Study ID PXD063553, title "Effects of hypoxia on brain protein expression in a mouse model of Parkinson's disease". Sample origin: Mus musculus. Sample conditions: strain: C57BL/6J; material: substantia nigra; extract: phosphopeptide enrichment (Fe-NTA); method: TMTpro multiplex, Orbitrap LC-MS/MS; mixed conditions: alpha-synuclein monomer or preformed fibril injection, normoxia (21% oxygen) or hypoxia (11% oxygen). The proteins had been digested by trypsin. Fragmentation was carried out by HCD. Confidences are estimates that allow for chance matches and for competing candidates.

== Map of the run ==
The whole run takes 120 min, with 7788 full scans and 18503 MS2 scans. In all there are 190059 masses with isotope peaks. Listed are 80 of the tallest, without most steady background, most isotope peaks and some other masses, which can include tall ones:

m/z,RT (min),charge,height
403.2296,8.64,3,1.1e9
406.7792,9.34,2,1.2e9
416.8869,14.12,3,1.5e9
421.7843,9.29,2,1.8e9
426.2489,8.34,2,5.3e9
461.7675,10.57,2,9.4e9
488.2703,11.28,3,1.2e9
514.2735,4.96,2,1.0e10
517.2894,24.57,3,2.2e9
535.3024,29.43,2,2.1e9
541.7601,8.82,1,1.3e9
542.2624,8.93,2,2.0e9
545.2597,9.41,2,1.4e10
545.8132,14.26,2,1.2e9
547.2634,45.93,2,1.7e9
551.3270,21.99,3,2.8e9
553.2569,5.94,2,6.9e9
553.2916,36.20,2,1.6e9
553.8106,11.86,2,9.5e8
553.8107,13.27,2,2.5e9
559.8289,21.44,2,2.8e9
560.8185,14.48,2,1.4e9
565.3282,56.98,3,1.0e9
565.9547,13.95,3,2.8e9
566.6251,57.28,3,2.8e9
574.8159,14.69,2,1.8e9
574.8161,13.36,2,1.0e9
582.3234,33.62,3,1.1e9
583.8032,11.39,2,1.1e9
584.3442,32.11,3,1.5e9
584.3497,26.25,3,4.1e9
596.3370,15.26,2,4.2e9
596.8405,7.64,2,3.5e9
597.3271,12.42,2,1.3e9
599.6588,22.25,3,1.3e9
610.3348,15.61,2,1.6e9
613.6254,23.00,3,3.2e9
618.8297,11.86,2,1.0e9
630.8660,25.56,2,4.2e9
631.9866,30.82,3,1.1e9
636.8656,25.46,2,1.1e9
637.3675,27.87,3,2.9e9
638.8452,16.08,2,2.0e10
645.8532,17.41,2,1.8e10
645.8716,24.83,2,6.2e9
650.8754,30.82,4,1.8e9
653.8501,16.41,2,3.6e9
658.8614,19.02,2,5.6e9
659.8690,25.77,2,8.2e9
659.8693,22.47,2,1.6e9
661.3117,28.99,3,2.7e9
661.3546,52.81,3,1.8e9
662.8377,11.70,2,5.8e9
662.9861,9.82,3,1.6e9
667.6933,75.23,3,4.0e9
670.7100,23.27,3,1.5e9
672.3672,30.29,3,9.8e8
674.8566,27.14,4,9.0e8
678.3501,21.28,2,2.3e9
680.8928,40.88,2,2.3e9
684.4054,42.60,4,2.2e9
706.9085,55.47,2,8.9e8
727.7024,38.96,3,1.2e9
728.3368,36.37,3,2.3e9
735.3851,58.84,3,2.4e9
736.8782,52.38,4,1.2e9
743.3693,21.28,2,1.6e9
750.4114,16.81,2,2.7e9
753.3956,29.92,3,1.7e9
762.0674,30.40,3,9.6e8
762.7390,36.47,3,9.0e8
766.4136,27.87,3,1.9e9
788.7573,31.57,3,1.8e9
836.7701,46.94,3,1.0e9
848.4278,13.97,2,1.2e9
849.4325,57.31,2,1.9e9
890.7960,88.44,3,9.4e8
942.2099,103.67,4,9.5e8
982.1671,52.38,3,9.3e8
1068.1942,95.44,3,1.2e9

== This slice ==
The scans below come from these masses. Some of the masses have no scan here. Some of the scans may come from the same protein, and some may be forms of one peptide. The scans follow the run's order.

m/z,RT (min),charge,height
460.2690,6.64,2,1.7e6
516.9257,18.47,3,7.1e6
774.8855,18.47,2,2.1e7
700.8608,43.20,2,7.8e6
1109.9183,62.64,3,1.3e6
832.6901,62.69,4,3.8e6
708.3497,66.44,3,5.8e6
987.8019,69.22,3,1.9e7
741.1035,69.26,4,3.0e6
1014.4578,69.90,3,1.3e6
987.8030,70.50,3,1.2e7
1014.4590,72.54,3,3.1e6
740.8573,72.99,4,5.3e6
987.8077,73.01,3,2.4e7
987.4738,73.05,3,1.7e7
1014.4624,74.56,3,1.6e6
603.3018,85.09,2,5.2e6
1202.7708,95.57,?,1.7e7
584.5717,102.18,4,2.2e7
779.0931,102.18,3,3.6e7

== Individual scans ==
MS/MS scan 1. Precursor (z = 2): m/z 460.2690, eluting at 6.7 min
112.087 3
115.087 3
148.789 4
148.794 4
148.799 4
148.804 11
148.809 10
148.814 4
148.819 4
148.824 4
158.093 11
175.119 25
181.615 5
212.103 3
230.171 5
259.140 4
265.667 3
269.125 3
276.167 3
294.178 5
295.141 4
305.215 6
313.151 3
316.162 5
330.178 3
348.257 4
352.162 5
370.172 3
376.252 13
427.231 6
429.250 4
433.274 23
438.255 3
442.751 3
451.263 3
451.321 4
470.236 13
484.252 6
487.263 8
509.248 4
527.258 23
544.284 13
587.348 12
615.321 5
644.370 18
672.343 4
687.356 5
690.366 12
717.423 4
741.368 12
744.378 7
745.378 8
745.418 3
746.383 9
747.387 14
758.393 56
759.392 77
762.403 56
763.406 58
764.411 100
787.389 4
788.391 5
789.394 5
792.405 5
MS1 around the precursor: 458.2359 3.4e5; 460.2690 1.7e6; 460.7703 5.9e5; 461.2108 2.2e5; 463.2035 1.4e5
Top candidate: [+304.2071]-AGPGGTR
Confidence in the match: very high, 99%
From: Neurofilament heavy polypeptide (Nefh, P19246)
Assigned peaks:
Imm-R-NH3 112.087
y1-NH3 158.093
y1 175.119
internal GPG 212.103
y2-NH3 259.140
internal GPGG 269.125
y2 276.167
whole tag 305.215
internal PGGT 313.151
y3-NH3 316.162
a1 348.257
b1 376.252
b2 433.274
p-H2O 2+ 451.263
y5-NH3 470.236
y5 487.263
y6-NH3 527.258
y6 544.284
b4 587.348
b5 644.370
a6 717.423
b6 745.418

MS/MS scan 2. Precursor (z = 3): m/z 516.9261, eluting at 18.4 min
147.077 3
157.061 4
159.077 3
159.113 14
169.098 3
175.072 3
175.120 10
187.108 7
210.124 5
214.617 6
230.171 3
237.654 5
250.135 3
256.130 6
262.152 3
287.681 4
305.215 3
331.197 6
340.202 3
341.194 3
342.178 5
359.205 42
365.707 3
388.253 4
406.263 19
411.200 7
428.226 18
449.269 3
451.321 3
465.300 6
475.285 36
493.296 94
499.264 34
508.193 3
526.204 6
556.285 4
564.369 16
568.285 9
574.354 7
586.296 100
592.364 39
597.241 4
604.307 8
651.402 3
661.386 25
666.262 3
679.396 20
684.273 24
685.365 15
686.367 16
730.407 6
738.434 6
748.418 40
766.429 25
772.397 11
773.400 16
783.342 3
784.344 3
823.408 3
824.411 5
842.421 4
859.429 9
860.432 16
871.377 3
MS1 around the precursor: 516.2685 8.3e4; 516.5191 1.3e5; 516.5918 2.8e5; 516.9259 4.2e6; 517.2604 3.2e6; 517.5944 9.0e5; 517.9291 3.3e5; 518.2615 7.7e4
Top candidate: [+304.2071]-TSVSSVSAS[+79.9663]PSR
Confidence in the match: very high, 99%
From: Neurofilament heavy polypeptide (Nefh, P19246)
Assigned peaks:
internal SS-CO 147.077
internal SS-H2O 157.061
internal SA 159.077
internal SV-CO 159.113
internal SV-H2O 169.098
internal SS 175.072
y1 175.120
internal SV 187.108
y4-H3PO4 2+ 214.617
y5-H3PO4 2+ 250.135
y2 262.152
whole tag 305.215
y3-H2O 341.194
y3-NH3 342.178
y3 359.205
b1 406.263
y4-H3PO4 428.226
a2 465.300
b2-H2O 475.285
b2 493.296
y5-H3PO4 499.264
y4-H2O 508.193
y4 526.204
a3 564.369
b3-H2O 574.354
y6-H3PO4 586.296
b3 592.364
y5 597.241
a4 651.402
b4-H2O 661.386
y6-H2O 666.262
b4 679.396
y6 684.273
y7-H3PO4 685.365
a5 738.434
b5-H2O 748.418
b5 766.429
y8-H3PO4 772.397
y7 783.342
y9-H3PO4 859.429

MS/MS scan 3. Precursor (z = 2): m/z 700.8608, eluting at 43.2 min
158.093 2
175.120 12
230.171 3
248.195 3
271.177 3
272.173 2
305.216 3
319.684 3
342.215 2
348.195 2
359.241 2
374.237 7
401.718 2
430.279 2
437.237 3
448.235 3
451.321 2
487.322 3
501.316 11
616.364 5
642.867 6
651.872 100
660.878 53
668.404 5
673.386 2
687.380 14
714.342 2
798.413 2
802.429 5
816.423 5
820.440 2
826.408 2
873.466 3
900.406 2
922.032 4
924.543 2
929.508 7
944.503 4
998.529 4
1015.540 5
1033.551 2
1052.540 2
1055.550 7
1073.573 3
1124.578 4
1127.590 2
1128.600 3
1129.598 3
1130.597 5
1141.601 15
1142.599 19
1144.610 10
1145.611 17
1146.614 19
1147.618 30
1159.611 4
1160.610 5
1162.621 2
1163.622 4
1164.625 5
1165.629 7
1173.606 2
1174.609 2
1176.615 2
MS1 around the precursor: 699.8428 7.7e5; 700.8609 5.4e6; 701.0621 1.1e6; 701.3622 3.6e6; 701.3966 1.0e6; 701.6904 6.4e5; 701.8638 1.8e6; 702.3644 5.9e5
Top candidate: [+304.2071]-S[+79.9663]LEGEAAALR
Confidence in the match: very high, 99%
From: Neurofilament heavy polypeptide (Nefh, P19246)
Assigned peaks:
y1-NH3 158.093
y1 175.120
y2-NH3 271.177
whole tag 305.216
y3-NH3 342.215
y3 359.241
y4 430.279
b2-H3PO4 487.322
y5 501.316
b3-H3PO4 616.364
p-H3PO4 2+ 651.872
b4-H3PO4 673.386
y7 687.380
b3 714.342
y8-H2O 798.413
b5-H3PO4 802.429
y8 816.423
b6-H3PO4 873.466
b5 900.406
y9 929.508
b7-H3PO4 944.503
b8-H3PO4 1015.540

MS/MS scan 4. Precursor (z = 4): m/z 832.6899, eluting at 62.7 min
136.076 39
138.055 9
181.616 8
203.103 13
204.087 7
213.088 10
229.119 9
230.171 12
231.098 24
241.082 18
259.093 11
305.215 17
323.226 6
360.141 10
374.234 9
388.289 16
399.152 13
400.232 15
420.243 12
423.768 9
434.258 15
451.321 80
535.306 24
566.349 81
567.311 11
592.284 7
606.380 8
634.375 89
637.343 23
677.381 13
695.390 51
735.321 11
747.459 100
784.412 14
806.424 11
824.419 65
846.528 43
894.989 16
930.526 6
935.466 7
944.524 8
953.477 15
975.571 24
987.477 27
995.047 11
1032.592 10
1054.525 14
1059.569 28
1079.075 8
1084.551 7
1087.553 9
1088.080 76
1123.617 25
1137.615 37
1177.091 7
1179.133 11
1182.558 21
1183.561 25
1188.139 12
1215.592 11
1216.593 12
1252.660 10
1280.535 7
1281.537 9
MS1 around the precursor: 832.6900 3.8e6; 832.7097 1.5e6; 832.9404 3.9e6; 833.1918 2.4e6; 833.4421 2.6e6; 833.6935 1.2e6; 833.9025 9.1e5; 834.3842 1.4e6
Top candidate: [+304.2071]-ETVIVEGQTEEIRVTEGVTEEEDK[+304.2071]
Confidence in the match: very high, 99%
From: Neurofilament heavy polypeptide (Nefh, P19246)
Assigned peaks:
internal TE-CO 203.103
internal TE-H2O 213.088
internal VE 229.119
internal TE 231.098
internal EE-H2O 241.082
internal EE 259.093
whole tag 305.215
internal TEE 360.141
b1 434.258
y1 451.321
b2 535.306
y2 566.349
a3 606.380
b3 634.375
y3-H2O 677.381
y3 695.390
b4 747.459
y4-H2O 806.424
b5 846.528
b13 2+ 894.989
y5-H2O 935.466
b14 2+ 944.524
y5 953.477
b6 975.571
b15 2+ 995.047
b7 1032.592
y6 1054.525
b16 2+ 1059.569
b17-H2O 2+ 1079.075
y16 2+ 1084.551
b17 2+ 1088.080
b18 2+ 1137.615
y18 2+ 1177.091
b19-H2O 2+ 1179.133
b19 2+ 1188.139
b20 2+ 1252.660

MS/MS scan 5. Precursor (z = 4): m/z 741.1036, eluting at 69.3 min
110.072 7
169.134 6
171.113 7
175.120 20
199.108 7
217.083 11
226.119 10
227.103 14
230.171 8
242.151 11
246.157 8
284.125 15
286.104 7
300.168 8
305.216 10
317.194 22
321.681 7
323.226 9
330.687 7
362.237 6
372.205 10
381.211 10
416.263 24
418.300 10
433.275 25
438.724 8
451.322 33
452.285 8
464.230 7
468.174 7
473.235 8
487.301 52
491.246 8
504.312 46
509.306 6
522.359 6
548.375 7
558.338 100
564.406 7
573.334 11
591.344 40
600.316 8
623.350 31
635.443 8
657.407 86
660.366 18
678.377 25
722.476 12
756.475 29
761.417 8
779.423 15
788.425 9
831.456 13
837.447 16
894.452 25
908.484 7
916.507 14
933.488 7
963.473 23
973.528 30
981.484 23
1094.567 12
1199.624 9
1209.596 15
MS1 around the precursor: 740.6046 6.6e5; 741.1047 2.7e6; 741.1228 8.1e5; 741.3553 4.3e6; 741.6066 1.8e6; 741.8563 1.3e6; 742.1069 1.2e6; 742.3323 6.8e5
Top candidate: [+304.2071]-GAASSTDSLDTLS[+79.9663]N[+0.9840]GPEGC[+57.0215]VVAAVAAR
Confidence in the match: high, 90%
From: Neurofilament heavy polypeptide (Nefh, P19246)
Assigned peaks:
internal VA 171.113
y1 175.120
internal PE-CO 199.108
internal TD 217.083
internal PE 227.103
internal VAA 242.151
y2 246.157
internal GPE 284.125
y3-NH3 300.168
whole tag 305.216
y3 317.194
b1 362.237
y4 416.263
b2 433.275
y5 487.301
b3 504.312
y6 558.338
b4-H2O 573.334
b4 591.344
y12 2+ 600.316
y7 657.407
b5-H2O 660.366
b5 678.377
y8 756.475
b6-H2O 761.417
b6 779.423
b7 894.452
y9 916.507
b8-H2O 963.473
y10 973.528
b8 981.484
b9 1094.567
y12 1199.624
b10 1209.596

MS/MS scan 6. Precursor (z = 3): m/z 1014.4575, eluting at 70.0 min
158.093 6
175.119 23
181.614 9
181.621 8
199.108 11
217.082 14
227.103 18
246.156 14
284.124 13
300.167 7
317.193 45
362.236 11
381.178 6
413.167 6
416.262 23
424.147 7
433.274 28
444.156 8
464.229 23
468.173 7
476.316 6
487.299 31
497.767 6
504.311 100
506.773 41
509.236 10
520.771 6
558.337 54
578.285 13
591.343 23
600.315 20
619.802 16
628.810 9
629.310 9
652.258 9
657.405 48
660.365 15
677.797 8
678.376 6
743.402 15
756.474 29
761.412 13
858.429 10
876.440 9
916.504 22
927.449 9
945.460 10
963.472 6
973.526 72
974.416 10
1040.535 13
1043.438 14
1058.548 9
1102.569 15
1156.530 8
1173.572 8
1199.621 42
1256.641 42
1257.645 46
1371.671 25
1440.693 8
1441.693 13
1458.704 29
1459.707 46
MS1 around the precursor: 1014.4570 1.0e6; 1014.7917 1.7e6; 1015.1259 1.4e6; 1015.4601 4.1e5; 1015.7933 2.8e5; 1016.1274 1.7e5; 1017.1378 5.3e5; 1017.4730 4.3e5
Against scan 5, this peptide measures about 79.97 Da heavier. The peaks in common include that scan's y5, y6, y7, y8, y9, y10, y12 and y12 2+. Shifted by that mass: scan 5's b7 to 974.416.
Top candidate: [+304.2071]-GAASST[+79.9663]DS[+79.9663]LDTLSN[+0.9840]GPEGC[+57.0215]VVAAVAAR
Confidence in the match: high, 90%
From: Neurofilament heavy polypeptide (Nefh, P19246)
Assigned peaks:
y1-NH3 158.093
y1 175.119
internal PE-CO 199.108
internal DT 217.082
internal PE 227.103
y2 246.156
internal GPE 284.124
y3-NH3 300.167
y3 317.193
b1 362.236
y4 416.262
b2 433.274
internal PEGC[+57.0215] 444.156
a3 476.316
y5 487.299
b3 504.311
y6 558.337
b4 591.343
y12 2+ 600.315
y7 657.405
b5-H2O 660.365
b5 678.376
y8 756.474
b6-H3PO4 761.412
b7-H3PO4 876.440
y9 916.504
y10 973.526
b7 974.416
b8-H3PO4 1043.438
y11 1102.569
b9-H3PO4 1156.530
y12 1199.621
y13 1256.641
y13 isotope 1257.645
y14 1371.671
y15-H2O 1440.693
y15-H2O isotope 1441.693
y15 1458.704
y15 isotope 1459.707

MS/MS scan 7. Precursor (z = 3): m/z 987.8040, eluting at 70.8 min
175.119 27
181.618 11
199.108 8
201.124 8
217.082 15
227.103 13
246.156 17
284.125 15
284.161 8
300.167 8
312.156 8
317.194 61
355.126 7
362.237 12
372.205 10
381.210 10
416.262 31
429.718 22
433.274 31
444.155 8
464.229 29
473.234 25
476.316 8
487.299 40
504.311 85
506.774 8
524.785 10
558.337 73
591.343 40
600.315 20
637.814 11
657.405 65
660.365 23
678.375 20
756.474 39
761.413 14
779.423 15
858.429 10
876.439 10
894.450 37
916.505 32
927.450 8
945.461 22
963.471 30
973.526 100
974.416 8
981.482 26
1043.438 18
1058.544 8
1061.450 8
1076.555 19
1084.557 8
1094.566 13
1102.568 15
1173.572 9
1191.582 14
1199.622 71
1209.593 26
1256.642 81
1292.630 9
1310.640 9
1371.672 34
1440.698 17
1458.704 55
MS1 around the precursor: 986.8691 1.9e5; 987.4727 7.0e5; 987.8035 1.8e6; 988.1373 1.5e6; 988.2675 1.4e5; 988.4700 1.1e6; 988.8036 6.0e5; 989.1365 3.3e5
Same neutral mass as scan 5, at another charge, but 2 min later. Shared peaks include that scan's y5, y6, y7, y8, y9, y10, y12 and y12 2+.
Top candidate: [+304.2071]-GAASSTDSLDTLS[+79.9663]N[+0.9840]GPEGC[+57.0215]VVAAVAAR
Confidence in the match: high, 90%
From: Neurofilament heavy polypeptide (Nefh, P19246)
Assigned peaks:
y1 175.119
internal PE-CO 199.108
internal SL 201.124
internal TD 217.082
internal PE 227.103
y2 246.156
internal GPE 284.125
y3-NH3 300.167
y3 317.194
b1 362.237
y4 416.262
b2 433.274
internal PEGC[+57.0215] 444.155
a3 476.316
y5 487.299
b3 504.311
y6 558.337
b4 591.343
y12 2+ 600.315
y7 657.405
b5-H2O 660.365
b5 678.375
y8 756.474
b6-H2O 761.413
b6 779.423
b7-H2O 876.439
b7 894.450
y9 916.505
b8-H2O 963.471
y10 973.526
b8 981.482
b9-H2O 1076.555
y11-H2O 1084.557
b9 1094.566
y11 1102.568
b10-H2O 1191.582
y12 1199.622
b10 1209.593
y13 1256.642
b11-H2O 1292.630
b11 1310.640
y14 1371.672
y15-H3PO4 1440.698

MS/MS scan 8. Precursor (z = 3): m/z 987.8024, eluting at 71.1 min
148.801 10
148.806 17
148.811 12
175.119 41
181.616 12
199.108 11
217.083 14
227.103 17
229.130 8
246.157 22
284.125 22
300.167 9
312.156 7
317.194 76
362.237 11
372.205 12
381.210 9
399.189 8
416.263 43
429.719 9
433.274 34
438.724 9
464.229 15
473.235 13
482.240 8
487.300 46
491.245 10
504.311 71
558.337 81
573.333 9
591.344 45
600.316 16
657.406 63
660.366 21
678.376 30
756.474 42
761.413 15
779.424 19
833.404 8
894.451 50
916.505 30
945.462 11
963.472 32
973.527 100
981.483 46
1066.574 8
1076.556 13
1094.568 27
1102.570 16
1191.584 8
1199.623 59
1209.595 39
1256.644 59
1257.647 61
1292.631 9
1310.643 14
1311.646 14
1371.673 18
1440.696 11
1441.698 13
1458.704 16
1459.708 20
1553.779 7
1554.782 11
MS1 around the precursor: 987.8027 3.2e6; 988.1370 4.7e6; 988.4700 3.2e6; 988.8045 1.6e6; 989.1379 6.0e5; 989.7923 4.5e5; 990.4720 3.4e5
Same neutral mass as scan 5, at another charge, but 2 min later. Shared peaks include scan 5's y5, y6, y7, y8, y9, y10, y12 and y12 2+.
Top candidate: [+304.2071]-GAASSTDSLDTLS[+79.9663]N[+0.9840]GPEGC[+57.0215]VVAAVAAR
Confidence in the match: high, 90%
From: Neurofilament heavy polypeptide (Nefh, P19246)
Assigned peaks:
y1 175.119
internal PE-CO 199.108
internal TD 217.083
internal PE 227.103
y2-NH3 229.130
y2 246.157
internal GPE 284.125
y3-NH3 300.167
y3 317.194
b1 362.237
y4 416.263
b2 433.274
y5 487.300
b3 504.311
y6 558.337
b4-H2O 573.333
b4 591.344
y12 2+ 600.316
y7 657.406
b5-H2O 660.366
b5 678.376
y8 756.474
b6-H2O 761.413
b6 779.424
b7 894.451
y9 916.505
b8-H2O 963.472
y10 973.527
b8 981.483
a9 1066.574
b9-H2O 1076.556
b9 1094.568
y11 1102.570
b10-H2O 1191.584
y12 1199.623
b10 1209.595
y13 1256.644
y13 isotope 1257.647
b11-H2O 1292.631
b11 1310.643
b11 isotope 1311.646
y14 1371.673
y15-H3PO4 1440.696
y15-H3PO4 isotope 1441.698
y16-H3PO4 1553.779
y16-H3PO4 isotope 1554.782

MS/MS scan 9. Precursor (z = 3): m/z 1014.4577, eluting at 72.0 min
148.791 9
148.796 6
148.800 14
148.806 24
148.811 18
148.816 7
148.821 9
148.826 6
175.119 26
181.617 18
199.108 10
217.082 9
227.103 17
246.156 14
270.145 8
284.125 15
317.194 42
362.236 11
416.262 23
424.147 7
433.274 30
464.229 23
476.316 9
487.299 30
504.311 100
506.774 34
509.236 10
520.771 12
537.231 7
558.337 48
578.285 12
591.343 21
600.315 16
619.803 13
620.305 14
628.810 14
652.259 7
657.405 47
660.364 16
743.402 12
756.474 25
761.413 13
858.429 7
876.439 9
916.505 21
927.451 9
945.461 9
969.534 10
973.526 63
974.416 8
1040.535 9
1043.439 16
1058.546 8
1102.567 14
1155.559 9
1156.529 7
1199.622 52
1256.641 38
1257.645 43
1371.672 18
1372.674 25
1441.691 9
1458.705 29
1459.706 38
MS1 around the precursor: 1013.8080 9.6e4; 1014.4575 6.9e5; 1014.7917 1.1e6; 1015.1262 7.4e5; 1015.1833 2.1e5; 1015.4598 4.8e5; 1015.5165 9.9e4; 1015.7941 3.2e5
The same precursor as scan 6, but 2 min later. A modification may sit on another residue here, which would move the fragments between the two sites. Shared peaks include that scan's y9, y10, y11, y12, y12 2+, y13, y14 and y15.
Top candidate: [+304.2071]-GAASSTDS[+79.9663]LDT[+79.9663]LSN[+0.9840]GPEGC[+57.0215]VVAAVAAR
Confidence in the match: high, 85%
Other candidates: another sequence or form (very low, 15%)
From: Neurofilament heavy polypeptide (Nefh, P19246)
Assigned peaks:
y1 175.119
internal PE-CO 199.108
internal TD 217.082
internal PE 227.103
y2 246.156
internal GPE 284.125
y3 317.194
b1 362.236
y4 416.262
b2 433.274
a3 476.316
y5 487.299
b3 504.311
y6 558.337
b4 591.343
y12 2+ 600.315
y7 657.405
b5-H2O 660.364
y8 756.474
b6-H2O 761.413
b7-H2O 876.439
y9 916.505
y10 973.526
b8-H2O 1043.439
y11 1102.567
b9-H2O 1156.529
y12 1199.622
y13 1256.641
y13 isotope 1257.645
y14 1371.672
y14 isotope 1372.674
y15 1458.705
y15 isotope 1459.706

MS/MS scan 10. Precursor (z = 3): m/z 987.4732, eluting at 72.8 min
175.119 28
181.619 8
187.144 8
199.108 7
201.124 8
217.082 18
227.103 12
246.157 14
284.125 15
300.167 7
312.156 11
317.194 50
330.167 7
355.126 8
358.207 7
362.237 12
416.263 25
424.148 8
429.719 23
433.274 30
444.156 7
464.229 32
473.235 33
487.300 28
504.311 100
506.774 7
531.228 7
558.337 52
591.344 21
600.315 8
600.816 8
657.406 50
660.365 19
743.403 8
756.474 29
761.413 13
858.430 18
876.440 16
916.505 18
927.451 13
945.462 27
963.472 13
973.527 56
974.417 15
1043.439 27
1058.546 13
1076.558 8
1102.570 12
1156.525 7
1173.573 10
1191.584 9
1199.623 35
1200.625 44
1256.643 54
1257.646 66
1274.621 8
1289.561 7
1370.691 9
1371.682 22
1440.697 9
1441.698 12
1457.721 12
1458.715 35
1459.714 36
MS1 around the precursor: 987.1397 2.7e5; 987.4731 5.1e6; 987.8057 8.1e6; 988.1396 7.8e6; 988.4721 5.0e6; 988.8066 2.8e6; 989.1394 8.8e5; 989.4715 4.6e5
Compared with scan 5, this peptide measures about 0.99 Da lighter. Shared peaks include scan 5's y5, y6, y7, y8, y9, y10, y12 and y12 2+.
Top candidate: [+304.2071]-GAASS[+79.9663]TDSLDTLSNGPEGC[+57.0215]VVAAVAAR
Confidence in the match: high, 85%
Other candidates: [+304.2071]-GAASST[+79.9663]DSLDTLSNGPEGC[+57.0215]VVAAVAAR (very low, 10%)
The peaks do not settle the modification site.
From: Neurofilament heavy polypeptide (Nefh, P19246)
Assigned peaks (first sequence):
y1 175.119
internal PE-CO 199.108
internal SL 201.124
internal TD 217.082
internal PE 227.103
y2 246.157
internal GPE 284.125
y3-NH3 300.167
internal LDT-H2O 312.156
y3 317.194
internal LDT 330.167
b1 362.237
y4 416.263
b2 433.274
internal PEGC[+57.0215] 444.156
y5 487.300
b3 504.311
y6 558.337
b4 591.344
y12 2+ 600.315
y12 2+ isotope 600.816
y7 657.406
b5-H3PO4 660.365
y8 756.474
b6-H3PO4 761.413
b7-H3PO4 876.440
y9 916.505
b8-H3PO4 963.472
y10 973.527
b7 974.417
b8-H2O 1043.439
b9-H3PO4 1076.558
y11 1102.570
b9-H2O 1156.525
b10-H3PO4 1191.584
y12 1199.623
y12 isotope 1200.625
y13 1256.643
y13 isotope 1257.646
b10 1289.561
y14 1370.691
y15-NH3 1440.697
y15-NH3 isotope 1441.698
y15 1457.721

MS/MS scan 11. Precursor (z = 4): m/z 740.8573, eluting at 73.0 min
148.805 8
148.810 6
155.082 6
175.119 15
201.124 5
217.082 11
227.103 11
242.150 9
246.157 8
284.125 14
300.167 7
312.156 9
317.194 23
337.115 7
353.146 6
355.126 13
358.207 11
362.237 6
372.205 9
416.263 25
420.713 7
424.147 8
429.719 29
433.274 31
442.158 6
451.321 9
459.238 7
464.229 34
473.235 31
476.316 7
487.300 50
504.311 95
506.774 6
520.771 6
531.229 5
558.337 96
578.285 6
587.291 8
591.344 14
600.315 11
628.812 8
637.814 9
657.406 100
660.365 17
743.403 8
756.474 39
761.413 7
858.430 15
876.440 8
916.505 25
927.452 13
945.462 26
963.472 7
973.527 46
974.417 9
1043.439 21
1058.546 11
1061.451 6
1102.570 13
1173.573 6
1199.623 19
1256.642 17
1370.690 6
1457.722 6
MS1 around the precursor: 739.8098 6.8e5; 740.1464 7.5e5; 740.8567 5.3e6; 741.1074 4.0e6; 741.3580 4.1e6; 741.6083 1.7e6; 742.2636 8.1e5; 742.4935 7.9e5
The same neutral mass as scan 10, at another charge and at about the same time. Shared peaks include that scan's y9, y10, y11, y12, y12 2+, y13, y14 and y15.
Top candidate: [+304.2071]-GAASS[+79.9663]TDSLDTLSNGPEGC[+57.0215]VVAAVAAR
Confidence in the match: high, 85%
Other candidates: [+304.2071]-GAASST[+79.9663]DSLDTLSNGPEGC[+57.0215]VVAAVAAR (very low, 15%)
The peaks do not settle the modification site.
From: Neurofilament heavy polypeptide (Nefh, P19246)
Assigned peaks (first sequence):
internal GP 155.082
y1 175.119
internal SL 201.124
internal TD 217.082
internal PE 227.103
internal VAA 242.150
y2 246.157
internal GPE 284.125
y3-NH3 300.167
y3 317.194
b1 362.237
y4 416.263
b2 433.274
a3 476.316
y5 487.300
b3 504.311
y6 558.337
b4 591.344
y12 2+ 600.315
y7 657.406
b5-H3PO4 660.365
y8 756.474
b6-H3PO4 761.413
b7-H3PO4 876.440
y9 916.505
b8-H3PO4 963.472
y10 973.527
b7 974.417
b8-H2O 1043.439
b8 1061.451
y11 1102.570
y12 1199.623
y13 1256.642
y14 1370.690
y15 1457.722

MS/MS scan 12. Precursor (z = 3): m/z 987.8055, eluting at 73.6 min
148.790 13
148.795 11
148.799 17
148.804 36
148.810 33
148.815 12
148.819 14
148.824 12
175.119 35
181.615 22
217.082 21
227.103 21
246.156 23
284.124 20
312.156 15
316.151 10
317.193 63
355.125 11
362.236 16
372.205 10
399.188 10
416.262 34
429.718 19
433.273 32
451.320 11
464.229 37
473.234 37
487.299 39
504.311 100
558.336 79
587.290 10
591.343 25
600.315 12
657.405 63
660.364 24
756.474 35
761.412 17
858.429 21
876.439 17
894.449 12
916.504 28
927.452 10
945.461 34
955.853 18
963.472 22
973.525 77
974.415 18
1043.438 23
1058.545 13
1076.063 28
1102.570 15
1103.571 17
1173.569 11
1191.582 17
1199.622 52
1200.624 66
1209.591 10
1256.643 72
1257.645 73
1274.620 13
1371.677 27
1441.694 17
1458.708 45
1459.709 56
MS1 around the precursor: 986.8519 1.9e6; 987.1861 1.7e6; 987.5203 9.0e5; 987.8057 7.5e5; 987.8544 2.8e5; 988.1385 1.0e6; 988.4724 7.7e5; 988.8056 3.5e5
The same precursor as scan 7, but 3 min later. A modification may sit on another residue here, which would move the fragments between the two sites. Shared peaks include that scan's y8, y9, y10, y11, y12, y12 2+, y13 and y14.
Top candidate: [+304.2071]-GAASSTDS[+79.9663]LDTLSN[+0.9840]GPEGC[+57.0215]VVAAVAAR
Confidence in the match: moderate, 80%
Other candidates: [+304.2071]-GAASS[+79.9663]TDSLDTLSNGPEGC[+57.0215]VVAAVAAR picked at isotope +1 (very low, 5%)
From: Neurofilament heavy polypeptide (Nefh, P19246)
Assigned peaks (first sequence):
y1 175.119
internal TD 217.082
internal PE 227.103
y2 246.156
internal GPE 284.124
internal LSN[+0.9840] 316.151
y3 317.193
b1 362.236
y4 416.262
b2 433.273
y5 487.299
b3 504.311
y6 558.336
b4 591.343
y12 2+ 600.315
y7 657.405
b5-H2O 660.364
y8 756.474
b6-H2O 761.412
b7-H2O 876.439
b7 894.449
y9 916.504
b8-H3PO4 963.472
y10 973.525
b8-H2O 1043.438
y11 1102.570
y11 isotope 1103.571
b10-H3PO4 1191.582
y12 1199.622
y12 isotope 1200.624
y13 1256.643
y13 isotope 1257.645
y14 1371.677
y15 1458.708
y15 isotope 1459.709

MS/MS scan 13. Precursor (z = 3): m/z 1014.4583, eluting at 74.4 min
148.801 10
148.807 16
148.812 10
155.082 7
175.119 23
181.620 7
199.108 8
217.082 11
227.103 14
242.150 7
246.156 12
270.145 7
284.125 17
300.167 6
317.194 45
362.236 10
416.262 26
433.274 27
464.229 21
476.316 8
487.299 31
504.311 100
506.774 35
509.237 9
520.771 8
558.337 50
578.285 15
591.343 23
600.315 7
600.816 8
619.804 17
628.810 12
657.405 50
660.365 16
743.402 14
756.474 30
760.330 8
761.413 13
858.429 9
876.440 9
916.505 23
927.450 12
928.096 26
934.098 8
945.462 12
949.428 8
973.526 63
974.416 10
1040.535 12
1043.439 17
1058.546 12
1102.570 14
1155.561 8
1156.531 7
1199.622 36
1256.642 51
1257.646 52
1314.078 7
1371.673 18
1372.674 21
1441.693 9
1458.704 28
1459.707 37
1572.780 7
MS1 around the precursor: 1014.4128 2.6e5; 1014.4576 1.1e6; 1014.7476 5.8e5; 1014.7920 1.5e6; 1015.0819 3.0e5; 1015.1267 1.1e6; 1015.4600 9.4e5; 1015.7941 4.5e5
The same precursor as scan 9, but 2 min later. A modification may sit on another residue here, which would move the fragments between the two sites. Recurring here: scan 9's y9, y10, y11, y12, y12 2+, y13, y14 and y15.
Top candidate: [+304.2071]-GAASS[+79.9663]TDS[+79.9663]LDTLSN[+0.9840]GPEGC[+57.0215]VVAAVAAR
Confidence in the match: high, 90%
From: Neurofilament heavy polypeptide (Nefh, P19246)
Assigned peaks:
internal GP 155.082
y1 175.119
internal PE-CO 199.108
internal TD 217.082
internal PE 227.103
internal VAA 242.150
y2 246.156
internal GPE 284.125
y3-NH3 300.167
y3 317.194
b1 362.236
y4 416.262
b2 433.274
a3 476.316
y5 487.299
b3 504.311
y6 558.337
b4 591.343
y12 2+ 600.315
y12 2+ isotope 600.816
y7 657.405
b5-H3PO4 660.365
y8 756.474
b6-H3PO4 761.413
b7-H3PO4 876.440
y9 916.505
y10 973.526
b7 974.416
b8-H3PO4 1043.439
y11 1102.570
b9-H3PO4 1156.531
y12 1199.622
y13 1256.642
y13 isotope 1257.646
y14 1371.673
y14 isotope 1372.674
y15 1458.704
y15 isotope 1459.707

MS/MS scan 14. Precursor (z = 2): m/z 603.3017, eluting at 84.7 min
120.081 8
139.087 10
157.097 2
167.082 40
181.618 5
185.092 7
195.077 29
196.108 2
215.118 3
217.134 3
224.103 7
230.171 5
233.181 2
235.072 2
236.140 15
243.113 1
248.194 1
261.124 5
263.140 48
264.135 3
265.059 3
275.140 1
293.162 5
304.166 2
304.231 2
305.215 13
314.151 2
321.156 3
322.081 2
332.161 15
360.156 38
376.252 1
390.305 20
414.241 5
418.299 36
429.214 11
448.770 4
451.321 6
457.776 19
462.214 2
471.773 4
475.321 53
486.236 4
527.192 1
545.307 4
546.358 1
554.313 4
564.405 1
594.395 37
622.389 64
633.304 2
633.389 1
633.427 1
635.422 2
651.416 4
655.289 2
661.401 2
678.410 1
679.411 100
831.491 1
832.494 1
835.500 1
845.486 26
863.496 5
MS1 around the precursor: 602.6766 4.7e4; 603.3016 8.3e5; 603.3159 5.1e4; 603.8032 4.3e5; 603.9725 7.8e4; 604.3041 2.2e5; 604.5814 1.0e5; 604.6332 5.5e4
Top candidate: [+304.2071]-IGFGPS[+79.9663]PF
Confidence in the match: very high, 99%
From: Neurofilament heavy polypeptide (Nefh, P19246)
Assigned peaks:
Imm-F 120.081
y2 263.140
internal PS[+79.9663] 265.059
whole tag 305.215
internal GPS[+79.9663] 322.081
y3-H3PO4 332.161
a1 390.305
b1 418.299
y4-H3PO4 429.214
b2 475.321
y5-H3PO4 486.236
y4 527.192
p-H3PO4 2+ 554.313
a3 594.395
b3 622.389
y6-H3PO4 633.304
a4 651.416
b4-H2O 661.401
b4 679.411
b6-H3PO4 845.486

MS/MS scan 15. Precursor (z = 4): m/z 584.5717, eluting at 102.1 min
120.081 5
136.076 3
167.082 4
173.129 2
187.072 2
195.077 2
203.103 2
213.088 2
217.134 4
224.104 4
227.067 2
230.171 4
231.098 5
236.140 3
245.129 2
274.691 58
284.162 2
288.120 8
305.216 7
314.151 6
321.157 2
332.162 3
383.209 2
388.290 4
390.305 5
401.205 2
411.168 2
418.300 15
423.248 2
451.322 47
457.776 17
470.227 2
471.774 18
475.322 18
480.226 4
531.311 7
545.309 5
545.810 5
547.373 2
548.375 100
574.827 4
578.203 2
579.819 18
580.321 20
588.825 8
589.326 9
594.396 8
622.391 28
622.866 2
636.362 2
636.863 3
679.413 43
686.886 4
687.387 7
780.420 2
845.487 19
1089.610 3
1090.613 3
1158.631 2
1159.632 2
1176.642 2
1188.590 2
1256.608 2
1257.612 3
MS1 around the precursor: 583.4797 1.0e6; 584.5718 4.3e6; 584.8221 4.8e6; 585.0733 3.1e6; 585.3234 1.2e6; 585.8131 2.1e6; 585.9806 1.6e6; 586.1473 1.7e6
Compared with scan 14, this peptide measures about 1129.67 Da heavier. The peaks in common include scan 14's b1, b2, b3 and b4.
Top candidate: [+304.2071]-IGFGPS[+79.9663]PFSLTEGLPK[+304.2071]
Confidence in the match: very high, 99%
From: Neurofilament heavy polypeptide (Nefh, P19246)
Assigned peaks:
Imm-F 120.081
internal EG 187.072
internal TE-CO 203.103
internal TE-H2O 213.088
internal PF-CO 217.134
internal TE 231.098
internal PF 245.129
y2 2+ 274.691
internal TEG 288.120
whole tag 305.216
internal PFS-H2O 314.151
internal PFS 332.162
a1 390.305
internal LTEG 401.205
b1 418.300
y1 451.322
b2 475.322
y2 548.375
p-NH3 4+ 580.321
a3 594.396
b3 622.391
b4 679.413
b6-H3PO4 845.487
b8-H3PO4 1089.610
b8-H3PO4 isotope 1090.613
b9-H3PO4 1176.642
b9-H2O 1256.608
b9-H2O isotope 1257.612

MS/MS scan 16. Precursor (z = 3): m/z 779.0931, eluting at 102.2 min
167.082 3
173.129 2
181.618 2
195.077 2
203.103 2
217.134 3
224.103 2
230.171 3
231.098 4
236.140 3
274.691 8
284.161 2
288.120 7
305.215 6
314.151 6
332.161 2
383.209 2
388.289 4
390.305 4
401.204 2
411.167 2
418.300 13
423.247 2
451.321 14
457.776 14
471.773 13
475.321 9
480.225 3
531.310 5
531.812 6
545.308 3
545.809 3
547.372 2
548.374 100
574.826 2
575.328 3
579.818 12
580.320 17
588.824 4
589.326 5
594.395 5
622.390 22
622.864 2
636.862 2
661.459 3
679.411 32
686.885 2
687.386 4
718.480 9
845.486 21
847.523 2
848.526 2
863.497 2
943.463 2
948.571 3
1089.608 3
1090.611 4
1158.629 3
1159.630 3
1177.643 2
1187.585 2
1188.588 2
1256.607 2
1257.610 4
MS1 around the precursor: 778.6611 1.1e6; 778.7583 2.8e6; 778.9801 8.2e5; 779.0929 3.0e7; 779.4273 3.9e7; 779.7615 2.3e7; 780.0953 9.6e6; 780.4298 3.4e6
Same neutral mass as scan 15, at another charge and at about the same time. The peaks in common include that scan's b1, b2, b3, b4, y1, y2 and y2 2+.
Top candidate: [+304.2071]-IGFGPS[+79.9663]PFSLTEGLPK[+304.2071]
Confidence in the match: very high, 99%
From: Neurofilament heavy polypeptide (Nefh, P19246)
Assigned peaks:
internal TE-CO 203.103
internal TE 231.098
y2 2+ 274.691
internal TEG 288.120
whole tag 305.215
internal PFS-H2O 314.151
internal PFS 332.161
a1 390.305
internal LTEG 401.204
b1 418.300
y1 451.321
b2 475.321
y2 548.374
a3 594.395
b3 622.390
y3 661.459
b4 679.411
y4 718.480
b6-H3PO4 845.486
y5 847.523
y5 isotope 848.526
b6 943.463
y6 948.571
b8-H3PO4 1089.608
b8-H3PO4 isotope 1090.611
b8 1187.585
b8 isotope 1188.588
b9-H2O 1256.607

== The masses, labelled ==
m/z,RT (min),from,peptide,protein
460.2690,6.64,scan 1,[+304.2071]-AGPGGTR,Nefh
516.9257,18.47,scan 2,[+304.2071]-TSVSSVSAS[+79.9663]PSR,Nefh
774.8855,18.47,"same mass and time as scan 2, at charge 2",[+304.2071]-TSVSSVSAS[+79.9663]PSR,Nefh
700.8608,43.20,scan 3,[+304.2071]-S[+79.9663]LEGEAAALR,Nefh
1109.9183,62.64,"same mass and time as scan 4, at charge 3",[+304.2071]-ETVIVEGQTEEIRVTEGVTEEEDK[+304.2071],Nefh
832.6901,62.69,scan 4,[+304.2071]-ETVIVEGQTEEIRVTEGVTEEEDK[+304.2071],Nefh
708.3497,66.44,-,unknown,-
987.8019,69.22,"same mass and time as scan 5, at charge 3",[+304.2071]-GAASSTDSLDTLS[+79.9663]N[+0.9840]GPEGC[+57.0215]VVAAVAAR,Nefh
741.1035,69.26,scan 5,[+304.2071]-GAASSTDSLDTLS[+79.9663]N[+0.9840]GPEGC[+57.0215]VVAAVAAR,Nefh
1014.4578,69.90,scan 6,[+304.2071]-GAASST[+79.9663]DS[+79.9663]LDTLSN[+0.9840]GPEGC[+57.0215]VVAAVAAR,Nefh
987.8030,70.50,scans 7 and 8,[+304.2071]-GAASSTDSLDTLS[+79.9663]N[+0.9840]GPEGC[+57.0215]VVAAVAAR,Nefh
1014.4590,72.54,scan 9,[+304.2071]-GAASSTDS[+79.9663]LDT[+79.9663]LSN[+0.9840]GPEGC[+57.0215]VVAAVAAR,Nefh
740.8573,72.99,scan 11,[+304.2071]-GAASS[+79.9663]TDSLDTLSNGPEGC[+57.0215]VVAAVAAR (site uncertain),Nefh
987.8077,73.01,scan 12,[+304.2071]-GAASSTDS[+79.9663]LDTLSN[+0.9840]GPEGC[+57.0215]VVAAVAAR (modification uncertain),Nefh
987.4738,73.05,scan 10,[+304.2071]-GAASS[+79.9663]TDSLDTLSNGPEGC[+57.0215]VVAAVAAR (site uncertain),Nefh
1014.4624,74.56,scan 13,[+304.2071]-GAASS[+79.9663]TDS[+79.9663]LDTLSN[+0.9840]GPEGC[+57.0215]VVAAVAAR,Nefh
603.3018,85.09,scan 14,[+304.2071]-IGFGPS[+79.9663]PF,Nefh
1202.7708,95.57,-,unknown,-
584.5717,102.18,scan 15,[+304.2071]-IGFGPS[+79.9663]PFSLTEGLPK[+304.2071],Nefh
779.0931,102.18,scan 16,[+304.2071]-IGFGPS[+79.9663]PFSLTEGLPK[+304.2071],Nefh

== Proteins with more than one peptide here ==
- Scans 1, 2, 3, 4, 5, 6, 7, 8, 9, 10, 11, 12, 13, 14, 15 and 16: 7 peptides of Neurofilament heavy polypeptide (Nefh, P19246). These scans cover residues 32-38, 53-64, 67-93, 122-131, 411-426 and 451-474 of its 1090 residues.